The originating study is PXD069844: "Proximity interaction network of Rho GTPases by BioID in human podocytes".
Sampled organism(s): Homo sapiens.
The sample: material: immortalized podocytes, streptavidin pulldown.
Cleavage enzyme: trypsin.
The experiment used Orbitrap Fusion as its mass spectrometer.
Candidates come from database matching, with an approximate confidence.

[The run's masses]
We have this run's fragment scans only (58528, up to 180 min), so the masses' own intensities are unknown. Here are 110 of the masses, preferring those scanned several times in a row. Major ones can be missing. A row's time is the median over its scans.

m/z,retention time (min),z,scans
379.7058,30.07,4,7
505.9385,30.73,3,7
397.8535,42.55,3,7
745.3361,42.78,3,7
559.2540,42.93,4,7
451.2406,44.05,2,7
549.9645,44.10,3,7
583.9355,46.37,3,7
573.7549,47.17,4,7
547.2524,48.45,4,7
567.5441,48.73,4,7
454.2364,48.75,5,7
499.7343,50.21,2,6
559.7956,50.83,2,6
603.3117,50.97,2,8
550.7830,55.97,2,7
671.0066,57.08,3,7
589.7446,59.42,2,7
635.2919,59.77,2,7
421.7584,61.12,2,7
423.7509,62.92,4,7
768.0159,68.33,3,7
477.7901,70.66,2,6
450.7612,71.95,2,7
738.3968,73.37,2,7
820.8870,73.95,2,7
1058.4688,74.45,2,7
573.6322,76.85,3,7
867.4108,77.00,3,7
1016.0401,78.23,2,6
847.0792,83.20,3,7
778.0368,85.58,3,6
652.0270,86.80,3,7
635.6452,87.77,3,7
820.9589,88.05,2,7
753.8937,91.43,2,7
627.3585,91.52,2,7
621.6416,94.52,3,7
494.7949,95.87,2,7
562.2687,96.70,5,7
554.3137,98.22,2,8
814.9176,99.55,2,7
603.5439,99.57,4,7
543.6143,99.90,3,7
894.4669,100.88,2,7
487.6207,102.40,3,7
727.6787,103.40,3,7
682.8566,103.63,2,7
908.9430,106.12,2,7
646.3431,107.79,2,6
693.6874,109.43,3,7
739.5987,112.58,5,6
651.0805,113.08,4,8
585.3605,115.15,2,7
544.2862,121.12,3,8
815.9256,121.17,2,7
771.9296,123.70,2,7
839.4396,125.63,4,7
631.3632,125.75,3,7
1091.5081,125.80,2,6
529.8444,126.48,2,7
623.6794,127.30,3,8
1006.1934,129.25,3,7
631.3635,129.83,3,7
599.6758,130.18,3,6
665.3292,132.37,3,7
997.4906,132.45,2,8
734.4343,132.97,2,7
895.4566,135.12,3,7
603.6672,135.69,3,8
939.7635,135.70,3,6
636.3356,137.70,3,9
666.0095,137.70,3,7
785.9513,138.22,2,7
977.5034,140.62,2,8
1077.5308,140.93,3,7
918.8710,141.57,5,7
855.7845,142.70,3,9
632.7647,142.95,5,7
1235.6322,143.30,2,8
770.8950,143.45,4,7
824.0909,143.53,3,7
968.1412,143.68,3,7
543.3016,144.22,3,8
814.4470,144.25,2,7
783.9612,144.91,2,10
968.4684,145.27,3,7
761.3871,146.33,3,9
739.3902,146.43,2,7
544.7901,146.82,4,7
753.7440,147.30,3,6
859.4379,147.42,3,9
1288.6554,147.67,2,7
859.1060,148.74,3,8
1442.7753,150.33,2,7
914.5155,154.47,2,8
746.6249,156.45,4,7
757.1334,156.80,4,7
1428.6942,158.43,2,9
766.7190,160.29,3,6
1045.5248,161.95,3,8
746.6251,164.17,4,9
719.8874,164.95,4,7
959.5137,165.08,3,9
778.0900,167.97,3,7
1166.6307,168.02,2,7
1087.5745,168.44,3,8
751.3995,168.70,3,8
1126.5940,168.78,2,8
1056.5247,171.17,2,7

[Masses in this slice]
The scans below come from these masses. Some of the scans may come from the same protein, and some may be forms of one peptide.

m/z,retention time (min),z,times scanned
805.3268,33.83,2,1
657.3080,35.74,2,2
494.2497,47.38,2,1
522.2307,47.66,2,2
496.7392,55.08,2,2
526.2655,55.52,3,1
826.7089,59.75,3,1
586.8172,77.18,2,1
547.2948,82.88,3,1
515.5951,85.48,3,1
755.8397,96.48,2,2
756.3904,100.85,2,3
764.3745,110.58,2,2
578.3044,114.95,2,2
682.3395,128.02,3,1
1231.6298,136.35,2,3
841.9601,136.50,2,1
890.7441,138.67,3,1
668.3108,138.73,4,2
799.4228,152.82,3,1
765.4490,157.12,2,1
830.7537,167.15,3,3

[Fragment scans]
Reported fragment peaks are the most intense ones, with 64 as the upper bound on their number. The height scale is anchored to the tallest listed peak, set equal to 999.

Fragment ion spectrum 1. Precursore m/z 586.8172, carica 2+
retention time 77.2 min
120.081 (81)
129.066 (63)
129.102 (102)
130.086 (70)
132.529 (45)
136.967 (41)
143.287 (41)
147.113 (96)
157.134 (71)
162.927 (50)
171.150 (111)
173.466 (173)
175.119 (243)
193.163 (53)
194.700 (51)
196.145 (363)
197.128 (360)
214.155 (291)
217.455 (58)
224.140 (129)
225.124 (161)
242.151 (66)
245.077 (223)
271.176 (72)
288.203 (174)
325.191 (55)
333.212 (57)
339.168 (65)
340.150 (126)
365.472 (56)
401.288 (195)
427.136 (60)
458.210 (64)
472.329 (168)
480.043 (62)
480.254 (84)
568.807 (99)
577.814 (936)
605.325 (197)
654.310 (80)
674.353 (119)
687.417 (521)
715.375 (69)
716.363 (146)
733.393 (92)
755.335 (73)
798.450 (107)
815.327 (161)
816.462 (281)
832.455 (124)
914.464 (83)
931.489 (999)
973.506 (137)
Ions assigned:
y1+: 175.119
y2+: 288.203
y3+: 401.288
y4+: 472.329
y6+: 687.417
y7+: 816.462
y8+: 931.489
b2+: 242.151
y2-NH3+: 271.176
y7-H2O+: 798.450
y8-NH3+: 914.464
b2-H2O+: 224.140
b2-NH3+: 225.124
b3-H2O+: 339.168
b3-NH3+: 340.150
b7-NH3+: 755.335
a2+: 214.155
prec-H2O++: 577.814
DE internal: 245.077
Leading candidate: QLDETNALLR - 99%

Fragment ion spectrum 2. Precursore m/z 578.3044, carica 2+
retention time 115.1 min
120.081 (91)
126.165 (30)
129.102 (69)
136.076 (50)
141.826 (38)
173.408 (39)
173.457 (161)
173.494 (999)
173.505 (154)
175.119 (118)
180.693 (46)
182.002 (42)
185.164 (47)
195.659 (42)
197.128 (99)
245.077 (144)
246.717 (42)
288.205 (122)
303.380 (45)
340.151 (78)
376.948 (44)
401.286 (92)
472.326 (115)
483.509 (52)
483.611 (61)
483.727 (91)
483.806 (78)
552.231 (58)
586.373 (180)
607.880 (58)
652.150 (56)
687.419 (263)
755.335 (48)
Compared with scan 1, the neutral mass is about 17.03 Da lighter. The peaks in common include scan 1's y1+, y2+, y3+, y4+ and y6+.
Ions assigned:
y1+: 175.119
y2+: 288.205
y3+: 401.286
y4+: 472.326
y5+: 586.373
y6+: 687.419
b3+: 340.151
b7+: 755.335
b5-H2O+: 552.231
a2+: 197.128
Leading candidate: [Gln->pyro-Glu]-QLDETNALLR - 99%

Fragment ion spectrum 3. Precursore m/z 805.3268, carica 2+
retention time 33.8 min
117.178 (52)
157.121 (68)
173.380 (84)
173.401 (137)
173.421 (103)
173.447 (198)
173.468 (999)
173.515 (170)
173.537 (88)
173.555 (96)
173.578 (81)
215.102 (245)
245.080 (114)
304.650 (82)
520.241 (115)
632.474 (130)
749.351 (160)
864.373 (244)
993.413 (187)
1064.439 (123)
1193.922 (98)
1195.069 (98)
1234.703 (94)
Ions assigned:
y5+: 520.241
y7+: 749.351
y8+: 864.373
y9+: 993.413
y10+: 1064.439
b2+: 215.102
Leading candidate: VDEDSAEDTQSNDGK - 90%

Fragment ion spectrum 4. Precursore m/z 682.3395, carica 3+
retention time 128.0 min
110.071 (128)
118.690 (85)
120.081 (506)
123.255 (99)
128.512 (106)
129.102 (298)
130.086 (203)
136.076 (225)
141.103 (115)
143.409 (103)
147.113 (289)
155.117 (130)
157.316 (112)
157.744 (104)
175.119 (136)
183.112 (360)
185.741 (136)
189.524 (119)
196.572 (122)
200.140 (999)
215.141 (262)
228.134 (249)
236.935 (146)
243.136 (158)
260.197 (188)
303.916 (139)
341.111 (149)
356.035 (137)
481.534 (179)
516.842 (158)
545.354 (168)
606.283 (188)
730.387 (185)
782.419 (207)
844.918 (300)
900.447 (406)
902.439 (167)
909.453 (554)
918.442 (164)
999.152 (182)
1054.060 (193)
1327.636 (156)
Ions assigned: no assignments
Leading candidate: not identified

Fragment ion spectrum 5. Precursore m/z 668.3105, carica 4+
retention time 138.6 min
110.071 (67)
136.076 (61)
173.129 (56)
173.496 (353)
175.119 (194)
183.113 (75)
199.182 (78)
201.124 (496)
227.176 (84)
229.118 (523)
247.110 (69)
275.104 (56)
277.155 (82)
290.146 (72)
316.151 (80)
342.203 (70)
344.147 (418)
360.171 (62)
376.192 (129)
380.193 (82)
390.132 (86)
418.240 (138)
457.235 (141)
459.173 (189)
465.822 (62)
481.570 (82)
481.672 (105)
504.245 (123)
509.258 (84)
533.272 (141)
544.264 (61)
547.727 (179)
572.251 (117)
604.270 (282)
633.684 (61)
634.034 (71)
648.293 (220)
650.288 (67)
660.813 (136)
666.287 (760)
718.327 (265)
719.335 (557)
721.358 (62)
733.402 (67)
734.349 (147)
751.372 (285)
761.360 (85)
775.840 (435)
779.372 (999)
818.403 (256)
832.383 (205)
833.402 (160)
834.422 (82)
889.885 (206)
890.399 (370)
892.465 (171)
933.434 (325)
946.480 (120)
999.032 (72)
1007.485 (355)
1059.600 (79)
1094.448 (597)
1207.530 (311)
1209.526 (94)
Ions assigned:
y1+: 175.119
y2+: 290.146
y3+: 418.240
y4+: 533.272
y5+: 648.293
y6+: 719.335
y6++: 360.171
y7+: 818.403
y8+: 933.434
y9+: 1094.448
y9++: 547.727
y10+: 1207.530
y10++: 604.270
y11++: 660.813
y12++: 718.327
y13++: 775.840
y14++: 832.383
y15++: 889.885
b3+: 380.193
b7+: 666.287
b8+: 779.372
b9+: 892.465
b10+: 1007.485
b10++: 504.245
b8-H2O+: 761.360
a8+: 751.372
IL-CO internal: 199.182
LD-CO internal: 201.124
IL internal: 227.176
LD internal: 229.118
ILD internal: 342.203
DLD internal: 344.147
LC[Carboxymethyl]D internal: 390.132
LDLD internal: 457.235
DLDD internal: 459.173
imm. H: 110.071
Leading candidate: LEHGDGGILDLDDILC[Carboxymethyl]DVADDKDR - 99%

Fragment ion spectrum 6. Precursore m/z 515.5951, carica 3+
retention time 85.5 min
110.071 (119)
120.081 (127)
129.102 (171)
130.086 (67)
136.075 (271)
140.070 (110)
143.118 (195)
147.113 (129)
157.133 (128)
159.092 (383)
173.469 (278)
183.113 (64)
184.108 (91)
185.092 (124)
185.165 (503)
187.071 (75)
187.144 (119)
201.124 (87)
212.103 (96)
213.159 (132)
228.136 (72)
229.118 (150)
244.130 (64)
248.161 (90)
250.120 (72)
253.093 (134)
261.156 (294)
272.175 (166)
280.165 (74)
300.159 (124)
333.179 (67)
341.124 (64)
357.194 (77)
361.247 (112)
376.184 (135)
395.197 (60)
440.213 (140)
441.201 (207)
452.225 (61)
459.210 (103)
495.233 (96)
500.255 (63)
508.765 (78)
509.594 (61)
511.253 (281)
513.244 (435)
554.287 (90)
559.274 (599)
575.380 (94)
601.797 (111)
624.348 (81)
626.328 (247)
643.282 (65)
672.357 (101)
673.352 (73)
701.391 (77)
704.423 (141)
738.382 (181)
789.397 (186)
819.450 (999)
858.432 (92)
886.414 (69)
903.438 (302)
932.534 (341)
Ions assigned:
y1+: 147.113
y2+: 261.156
y3+: 376.184
y4+: 513.244
y5+: 626.328
y6+: 789.397
y6++: 395.197
y7+: 903.438
y7++: 452.225
y8++: 508.765
y10++: 601.797
y1-H2O+: 129.102
y1-NH3+: 130.086
y2-NH3+: 244.130
y4-H2O+: 495.233
y7-NH3+: 886.414
y8-NH3++: 500.255
b2-H2O+: 212.103
b4-H2O+: 440.213
b4-NH3+: 441.201
b5-H2O+: 511.253
b7-H2O+: 738.382
prec-H2O+++: 509.594
LDA internal: 300.159
imm. H: 110.071
imm. Y: 136.075
Leading candidate: QTLDALNYLHDNK - 99%
Apparently also in the isolation window: VLDELTLTK/2 at m/z 516.30, with b2+ 213.159, y2+ 248.161, y3+ 361.247, y5+ 575.380, y6+ 704.423, y7+ 819.450, y8+ 932.534

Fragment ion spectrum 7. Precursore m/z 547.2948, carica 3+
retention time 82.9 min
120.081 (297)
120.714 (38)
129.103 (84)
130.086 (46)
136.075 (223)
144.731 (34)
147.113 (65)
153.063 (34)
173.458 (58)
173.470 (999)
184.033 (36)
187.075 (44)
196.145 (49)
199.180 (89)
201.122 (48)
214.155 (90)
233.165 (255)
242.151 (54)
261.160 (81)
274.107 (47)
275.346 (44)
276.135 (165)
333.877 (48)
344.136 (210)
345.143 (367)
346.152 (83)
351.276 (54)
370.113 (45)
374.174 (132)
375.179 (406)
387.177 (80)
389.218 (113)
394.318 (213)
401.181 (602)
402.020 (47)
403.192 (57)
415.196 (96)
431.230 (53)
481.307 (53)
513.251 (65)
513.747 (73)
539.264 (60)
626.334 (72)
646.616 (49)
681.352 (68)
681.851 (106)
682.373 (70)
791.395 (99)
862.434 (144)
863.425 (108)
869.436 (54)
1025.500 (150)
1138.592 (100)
Ions assigned:
y1+: 147.113
y7+: 791.395
y8+: 862.434
y9+: 1025.500
y9++: 513.251
y10+: 1138.592
y11++: 626.334
b2+: 261.160
b3+: 389.218
y1-H2O+: 129.103
y1-NH3+: 130.086
y12-H2O++: 681.352
y12-NH3++: 681.851
a2+: 233.165
GES internal: 274.107
imm. F: 120.081
imm. Y: 136.075
Leading candidate: IFQILYANEGESKK - 99%

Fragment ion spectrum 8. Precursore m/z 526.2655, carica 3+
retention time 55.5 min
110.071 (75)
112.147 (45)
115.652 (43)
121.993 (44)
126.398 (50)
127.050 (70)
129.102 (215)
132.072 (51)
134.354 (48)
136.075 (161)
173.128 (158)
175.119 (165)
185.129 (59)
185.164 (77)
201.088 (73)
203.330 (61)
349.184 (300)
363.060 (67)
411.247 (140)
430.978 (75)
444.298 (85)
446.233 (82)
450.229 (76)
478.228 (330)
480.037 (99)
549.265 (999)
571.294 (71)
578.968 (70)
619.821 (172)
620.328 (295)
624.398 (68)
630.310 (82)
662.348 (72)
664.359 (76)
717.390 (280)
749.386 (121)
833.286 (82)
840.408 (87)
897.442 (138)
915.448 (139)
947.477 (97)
Ions assigned:
y1+: 175.119
y3+: 349.184
y4+: 478.228
y5+: 549.265
y6+: 662.348
y7+: 749.386
y9+: 947.477
b6+: 630.310
b9+: 915.448
b9-H2O+: 897.442
IA internal: 185.129
AE internal: 201.088
Leading candidate: GDSLKEPTSIAESSR - 99%

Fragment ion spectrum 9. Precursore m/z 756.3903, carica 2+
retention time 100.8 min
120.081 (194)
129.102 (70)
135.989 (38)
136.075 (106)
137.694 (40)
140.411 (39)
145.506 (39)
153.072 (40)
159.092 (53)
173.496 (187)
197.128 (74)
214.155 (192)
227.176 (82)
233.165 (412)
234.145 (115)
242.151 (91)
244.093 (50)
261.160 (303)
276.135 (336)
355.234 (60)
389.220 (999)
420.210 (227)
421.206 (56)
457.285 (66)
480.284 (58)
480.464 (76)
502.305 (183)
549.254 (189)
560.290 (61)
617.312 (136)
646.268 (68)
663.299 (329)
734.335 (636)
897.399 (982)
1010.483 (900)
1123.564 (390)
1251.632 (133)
Against scan 7, the neutral mass is about 128.10 Da lighter. Shared peaks include that scan's b2+ and b3+. Shifted by that mass: scan 7's y7+ to 663.299 (y6+ here), y8+ to 734.335 (y7+ here), y9+ to 897.399 (y8+ here), y10+ to 1010.483 (y9+ here).
Ions assigned:
y2+: 234.145
y4+: 420.210
y5+: 549.254
y6+: 663.299
y7+: 734.335
y8+: 897.399
y9+: 1010.483
y10+: 1123.564
y11+: 1251.632
b2+: 261.160
b3+: 389.220
b4+: 502.305
y1-H2O+: 129.102
y6-NH3+: 646.268
y11-H2O++: 617.312
a2+: 233.165
QI-CO internal: 214.155
IL internal: 227.176
QI internal: 242.151
NE internal: 244.093
FQ internal: 276.135
QIL internal: 355.234
imm. F: 120.081
imm. Y: 136.075
Leading candidate: IFQILYANEGESK - 99%

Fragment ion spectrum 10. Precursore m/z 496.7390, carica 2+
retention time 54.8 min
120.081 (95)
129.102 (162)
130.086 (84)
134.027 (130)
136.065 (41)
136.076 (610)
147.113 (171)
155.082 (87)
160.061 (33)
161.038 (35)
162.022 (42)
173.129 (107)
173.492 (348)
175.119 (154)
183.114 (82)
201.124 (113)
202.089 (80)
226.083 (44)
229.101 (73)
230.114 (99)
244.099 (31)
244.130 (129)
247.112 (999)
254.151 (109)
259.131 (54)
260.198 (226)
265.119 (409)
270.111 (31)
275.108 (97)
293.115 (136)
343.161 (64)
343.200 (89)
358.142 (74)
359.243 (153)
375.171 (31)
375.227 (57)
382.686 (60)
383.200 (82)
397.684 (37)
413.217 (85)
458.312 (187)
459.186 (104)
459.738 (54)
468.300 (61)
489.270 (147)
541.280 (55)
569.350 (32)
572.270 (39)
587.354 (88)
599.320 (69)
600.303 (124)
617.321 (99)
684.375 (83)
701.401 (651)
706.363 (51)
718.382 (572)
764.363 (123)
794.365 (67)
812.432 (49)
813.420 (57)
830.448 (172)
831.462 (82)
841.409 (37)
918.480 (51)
Ions assigned:
y1+: 147.113
y2+: 260.198
y3+: 375.227
y4+: 489.270
y6+: 718.382
y7+: 831.462
b2+: 275.108
y1-H2O+: 129.102
y1-NH3+: 130.086
y5-H2O+: 599.320
y5-NH3+: 600.303
b3-H2O+: 358.142
a1+: 134.027
a2+: 247.112
NDL internal: 343.161
LTQ internal: 343.200
TQND internal: 459.186
Leading candidate: C[Carboxymethyl]LTQNDLK - 99%
Apparently also in the isolation window: YENEVALR/2 at m/z 497.25, with y1+ 175.119, b2+ 293.115, y3+ 359.243, y4+ 458.312, y5+ 587.354, y6+ 701.401

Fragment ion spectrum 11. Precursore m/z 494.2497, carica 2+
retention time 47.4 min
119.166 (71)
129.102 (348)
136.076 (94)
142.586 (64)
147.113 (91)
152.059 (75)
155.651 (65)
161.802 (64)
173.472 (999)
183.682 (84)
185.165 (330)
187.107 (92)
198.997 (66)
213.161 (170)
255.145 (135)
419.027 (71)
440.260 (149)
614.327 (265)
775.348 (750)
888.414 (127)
Ions assigned:
y4+: 440.260
y6+: 614.327
y7+: 775.348
y8+: 888.414
b2+: 213.161
y2-NH3+: 255.145
a2+: 185.165
Leading candidate: VLC[Carboxymethyl]SSPAPR - 99%

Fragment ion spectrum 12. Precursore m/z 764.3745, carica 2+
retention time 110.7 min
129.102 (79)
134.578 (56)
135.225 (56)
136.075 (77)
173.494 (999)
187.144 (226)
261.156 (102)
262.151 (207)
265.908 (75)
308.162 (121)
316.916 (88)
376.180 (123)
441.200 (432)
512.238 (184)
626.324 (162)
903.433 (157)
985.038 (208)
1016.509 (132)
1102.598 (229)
Compared with scan 6, the neutral mass is about 17.03 Da lighter. Recurring here: that scan's y2+, y3+, y5+ and y7+.
Ions assigned:
y2+: 261.156
y3+: 376.180
y5+: 626.324
y7+: 903.433
y8+: 1016.509
b4+: 441.200
b5+: 512.238
y1-H2O+: 129.102
b3-H2O+: 308.162
imm. Y: 136.075
Leading candidate: [Gln->pyro-Glu]-QTLDALNYLHDNK - 99%

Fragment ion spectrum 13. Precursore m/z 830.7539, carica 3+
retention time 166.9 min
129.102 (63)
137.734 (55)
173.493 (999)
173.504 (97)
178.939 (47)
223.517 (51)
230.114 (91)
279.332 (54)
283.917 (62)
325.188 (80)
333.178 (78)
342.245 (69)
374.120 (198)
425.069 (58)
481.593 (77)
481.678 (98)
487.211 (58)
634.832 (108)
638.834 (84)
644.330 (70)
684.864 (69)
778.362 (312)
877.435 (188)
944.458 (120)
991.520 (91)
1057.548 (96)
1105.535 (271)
Ions assigned:
y3+: 333.178
y7+: 778.362
y8+: 877.435
y10+: 1105.535
b3+: 374.120
b4+: 487.211
b8+: 944.458
b9+: 1057.548
y1-H2O+: 129.102
y12-H2O++: 644.330
b11-H2O++: 634.832
QT internal: 230.114
Leading candidate: [Formyl]-SEEIKDTILQTVDLVSQETGEK - 35%

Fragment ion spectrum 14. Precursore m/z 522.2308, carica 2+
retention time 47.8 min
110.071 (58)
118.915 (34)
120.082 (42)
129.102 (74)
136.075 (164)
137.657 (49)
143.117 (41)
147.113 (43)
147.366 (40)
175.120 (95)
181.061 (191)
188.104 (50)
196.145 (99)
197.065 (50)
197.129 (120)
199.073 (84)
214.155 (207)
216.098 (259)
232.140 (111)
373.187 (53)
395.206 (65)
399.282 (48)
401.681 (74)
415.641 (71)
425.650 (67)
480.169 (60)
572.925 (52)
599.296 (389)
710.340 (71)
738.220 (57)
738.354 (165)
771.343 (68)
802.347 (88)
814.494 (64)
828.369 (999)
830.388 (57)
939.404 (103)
Ions assigned:
y1+: 175.120
y2+: 232.140
y3+: 395.206
y5+: 599.296
y7+: 771.343
y8+: 828.369
b2+: 216.098
y9-NH3+: 939.404
b2-NH3+: 199.073
a2+: 188.104
imm. F: 120.082
imm. Y: 136.075
Leading candidate: SQGGDGFYGR - 99%

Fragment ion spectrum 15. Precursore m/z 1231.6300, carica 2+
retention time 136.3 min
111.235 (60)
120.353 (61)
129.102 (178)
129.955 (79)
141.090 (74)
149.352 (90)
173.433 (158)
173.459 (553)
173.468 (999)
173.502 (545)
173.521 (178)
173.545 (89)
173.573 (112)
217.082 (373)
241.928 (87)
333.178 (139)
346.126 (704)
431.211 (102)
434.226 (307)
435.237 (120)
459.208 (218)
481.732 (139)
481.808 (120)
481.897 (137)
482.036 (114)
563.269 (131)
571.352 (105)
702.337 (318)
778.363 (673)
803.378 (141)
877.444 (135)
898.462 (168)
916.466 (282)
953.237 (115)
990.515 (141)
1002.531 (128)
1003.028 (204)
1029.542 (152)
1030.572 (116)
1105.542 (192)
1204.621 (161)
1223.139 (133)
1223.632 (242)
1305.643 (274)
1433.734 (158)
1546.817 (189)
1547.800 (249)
Ions assigned:
y3+: 333.178
y4+: 434.226
y5+: 563.269
y7+: 778.363
y9+: 990.515
y10+: 1105.542
y11+: 1204.621
y12+: 1305.643
y13+: 1433.734
y14+: 1546.817
y18++: 1002.531
b2+: 217.082
b3+: 346.126
b4+: 459.208
b6+: 702.337
b7+: 803.378
b8+: 916.466
b9+: 1029.542
y1-H2O+: 129.102
b8-H2O+: 898.462
prec-NH3++: 1223.139
y18++ 13C: 1003.028
prec-NH3++ 13C: 1223.632
Leading candidate: SEEIKDTILQTVDLVSQETGEK - 99%

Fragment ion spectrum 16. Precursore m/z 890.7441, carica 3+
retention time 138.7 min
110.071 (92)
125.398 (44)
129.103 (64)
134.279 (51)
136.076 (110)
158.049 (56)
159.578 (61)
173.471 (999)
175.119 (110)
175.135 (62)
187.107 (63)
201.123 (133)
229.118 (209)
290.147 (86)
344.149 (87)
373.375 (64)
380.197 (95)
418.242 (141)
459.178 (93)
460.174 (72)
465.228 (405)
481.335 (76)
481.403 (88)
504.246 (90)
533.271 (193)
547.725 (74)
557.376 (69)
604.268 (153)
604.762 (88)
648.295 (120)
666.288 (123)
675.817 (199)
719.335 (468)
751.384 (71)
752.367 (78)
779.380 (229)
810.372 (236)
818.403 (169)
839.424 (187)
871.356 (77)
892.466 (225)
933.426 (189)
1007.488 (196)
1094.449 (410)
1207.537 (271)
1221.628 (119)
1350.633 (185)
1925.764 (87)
Same neutral mass as scan 5, in a different charge state and at about the same time. The peaks in common include that scan's y5+, y6+, y7+, y8+, y9+, y9++, y10+ and y10++.
Ions assigned:
y1+: 175.119
y2+: 290.147
y3+: 418.242
y4+: 533.271
y5+: 648.295
y6+: 719.335
y7+: 818.403
y8+: 933.426
y9+: 1094.449
y9++: 547.725
y10+: 1207.537
y10++: 604.268
b3+: 380.197
b7+: 666.288
b8+: 779.380
b9+: 892.466
b10+: 1007.488
b10++: 504.246
b13+: 1350.633
b13++: 675.817
LD-CO internal: 201.123
LD internal: 229.118
DLD internal: 344.149
DLDD internal: 459.178
imm. H: 110.071
Leading candidate: LEHGDGGILDLDDILC[Carboxymethyl]DVADDKDR - 99%

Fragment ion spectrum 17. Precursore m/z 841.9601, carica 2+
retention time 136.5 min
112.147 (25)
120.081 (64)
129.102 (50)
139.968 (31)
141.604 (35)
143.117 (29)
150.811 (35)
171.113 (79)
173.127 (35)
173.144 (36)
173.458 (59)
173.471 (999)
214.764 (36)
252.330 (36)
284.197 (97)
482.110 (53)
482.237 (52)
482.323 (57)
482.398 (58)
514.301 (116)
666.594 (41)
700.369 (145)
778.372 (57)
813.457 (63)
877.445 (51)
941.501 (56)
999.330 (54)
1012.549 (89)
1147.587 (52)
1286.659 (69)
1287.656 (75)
Ions assigned:
y4+: 514.301
y6+: 700.369
y7+: 813.457
y8+: 941.501
y9+: 1012.549
y11+: 1286.659
b2+: 171.113
b3+: 284.197
a2+: 143.117
y11+ 13C: 1287.656
Leading candidate: AVLIC[Carboxymethyl]LAQLGEPELR - 99%

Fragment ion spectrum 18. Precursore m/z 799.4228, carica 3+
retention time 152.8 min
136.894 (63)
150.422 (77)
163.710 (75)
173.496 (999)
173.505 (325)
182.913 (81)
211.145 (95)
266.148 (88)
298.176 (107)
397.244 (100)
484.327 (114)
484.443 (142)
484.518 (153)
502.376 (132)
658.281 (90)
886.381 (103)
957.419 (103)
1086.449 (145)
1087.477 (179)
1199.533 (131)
Ions assigned:
y5+: 658.281
y7+: 886.381
y8+: 957.419
y9+: 1086.449
y10+: 1199.533
b2+: 211.145
b3+: 298.176
b4+: 397.244
Leading candidate: LPSVLISSVSTLLEADLGQHC[Carboxymethyl]R - 90%

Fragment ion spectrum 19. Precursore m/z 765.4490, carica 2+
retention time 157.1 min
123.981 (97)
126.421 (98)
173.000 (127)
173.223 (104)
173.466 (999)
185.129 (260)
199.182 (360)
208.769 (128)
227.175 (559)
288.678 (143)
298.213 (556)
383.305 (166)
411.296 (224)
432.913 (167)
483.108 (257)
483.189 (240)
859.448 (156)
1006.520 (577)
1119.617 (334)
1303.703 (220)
Ions assigned:
y7+: 859.448
y8+: 1006.520
b2+: 227.175
b3+: 298.213
b4+: 411.296
a2+: 199.182
LA internal: 185.129
Leading candidate: LLALLFEVLQQDK - 90%

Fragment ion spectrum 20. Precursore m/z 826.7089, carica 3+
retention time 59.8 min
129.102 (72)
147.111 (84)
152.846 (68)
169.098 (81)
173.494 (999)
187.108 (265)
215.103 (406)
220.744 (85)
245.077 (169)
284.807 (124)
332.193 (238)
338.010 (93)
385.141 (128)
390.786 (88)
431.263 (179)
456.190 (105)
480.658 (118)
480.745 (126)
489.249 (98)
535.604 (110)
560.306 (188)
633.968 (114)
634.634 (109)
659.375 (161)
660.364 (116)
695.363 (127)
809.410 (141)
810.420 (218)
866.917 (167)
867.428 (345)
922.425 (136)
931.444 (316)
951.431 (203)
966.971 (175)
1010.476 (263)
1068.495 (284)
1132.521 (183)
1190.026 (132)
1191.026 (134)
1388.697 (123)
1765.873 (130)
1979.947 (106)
Ions assigned:
y1+: 147.111
y3+: 332.193
y4+: 431.263
y5+: 560.306
y6+: 659.375
y13+: 1388.697
y15++: 809.410
y16++: 866.917
y17++: 931.444
y18++: 966.971
y19++: 1010.476
y21++: 1132.521
y22++: 1190.026
b2+: 215.103
y1-H2O+: 129.102
a2+: 187.108
DE internal: 245.077
Leading candidate: VDEDSAEDTQSNDGKEVVEVGQK - 99%

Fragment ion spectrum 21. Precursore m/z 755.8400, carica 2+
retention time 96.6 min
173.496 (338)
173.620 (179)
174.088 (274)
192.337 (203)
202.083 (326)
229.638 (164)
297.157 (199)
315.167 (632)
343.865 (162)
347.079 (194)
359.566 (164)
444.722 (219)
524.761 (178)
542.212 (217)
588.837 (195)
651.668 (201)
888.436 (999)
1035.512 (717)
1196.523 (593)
Ions assigned:
y8+: 888.436
y8++: 444.722
y9+: 1035.512
y10+: 1196.523
b2+: 202.083
b3+: 315.167
b3-H2O+: 297.157
a2+: 174.088
PEDAE internal: 542.212
Leading candidate: NSLC[Carboxymethyl]FPEDAEISK - 90%

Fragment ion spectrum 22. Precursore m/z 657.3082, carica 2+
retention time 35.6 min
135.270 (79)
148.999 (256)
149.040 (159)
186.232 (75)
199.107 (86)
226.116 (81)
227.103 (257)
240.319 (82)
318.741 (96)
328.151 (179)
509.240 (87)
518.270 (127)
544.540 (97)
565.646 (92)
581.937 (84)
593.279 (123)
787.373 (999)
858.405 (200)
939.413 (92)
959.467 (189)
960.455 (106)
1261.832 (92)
Ions assigned:
y6+: 518.270
y9+: 787.373
y10+: 858.405
y11+: 959.467
y13++: 593.279
b3+: 226.116
b6-H2O+: 509.240
PE-CO internal: 199.107
PE internal: 227.103
PET internal: 328.151
Leading candidate: GAPETAPGDGAGASR - 90%

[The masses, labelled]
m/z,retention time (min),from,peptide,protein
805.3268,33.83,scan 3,VDEDSAEDTQSNDGK,SLK
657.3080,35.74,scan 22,GAPETAPGDGAGASR,ROCK2
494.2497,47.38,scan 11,VLC[Carboxymethyl]SSPAPR,ZDHHC5
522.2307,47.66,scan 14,SQGGDGFYGR,ROCK2
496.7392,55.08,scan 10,C[Carboxymethyl]LTQNDLK,ROCK2
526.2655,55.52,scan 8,GDSLKEPTSIAESSR,ZDHHC5
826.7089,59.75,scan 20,VDEDSAEDTQSNDGKEVVEVGQK,SLK
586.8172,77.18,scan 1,QLDETNALLR,ROCK2
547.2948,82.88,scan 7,IFQILYANEGESKK,ROCK2
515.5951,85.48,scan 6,QTLDALNYLHDNK,SLK
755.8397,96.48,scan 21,NSLC[Carboxymethyl]FPEDAEISK,ROCK2
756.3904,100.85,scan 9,IFQILYANEGESK,ROCK2
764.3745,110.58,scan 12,[Gln->pyro-Glu]-QTLDALNYLHDNK,SLK
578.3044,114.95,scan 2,[Gln->pyro-Glu]-QLDETNALLR,ROCK2
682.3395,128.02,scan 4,no label,-
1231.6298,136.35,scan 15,SEEIKDTILQTVDLVSQETGEK,SLK
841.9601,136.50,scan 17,AVLIC[Carboxymethyl]LAQLGEPELR,TELO2
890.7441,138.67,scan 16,LEHGDGGILDLDDILC[Carboxymethyl]DVADDKDR,PARD3
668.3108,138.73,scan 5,LEHGDGGILDLDDILC[Carboxymethyl]DVADDKDR,PARD3
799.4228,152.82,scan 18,LPSVLISSVSTLLEADLGQHC[Carboxymethyl]R,URB2
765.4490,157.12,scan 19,LLALLFEVLQQDK,TNPO3
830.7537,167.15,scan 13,[Formyl]-SEEIKDTILQTVDLVSQETGEK (only a guess),"SLK, if the peptide is right"

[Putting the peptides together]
- Scans 1, 2, 7, 9, 10, 14, 21 and 22: 7 peptides of Rho-associated protein kinase 2 (ROCK2, O75116). These scans cover residues 12-26, 264-273, 311-323, 563-572, 804-811 and 1227-1240 of its 1388 residues.
- Scans 3, 6, 12, 15 and 20: 4 peptides of STE20-like serine/threonine-protein kinase (SLK, Q9H2G2). These scans cover residues 138-150, 488-509 and 561-583 of its 1235 residues. Scan 13 may belong here too.
- Scans 8 and 11: 2 peptides of Palmitoyltransferase ZDHHC5 (ZDHHC5, Q9C0B5). These scans cover residues 243-251 and 378-392 of its 715 residues.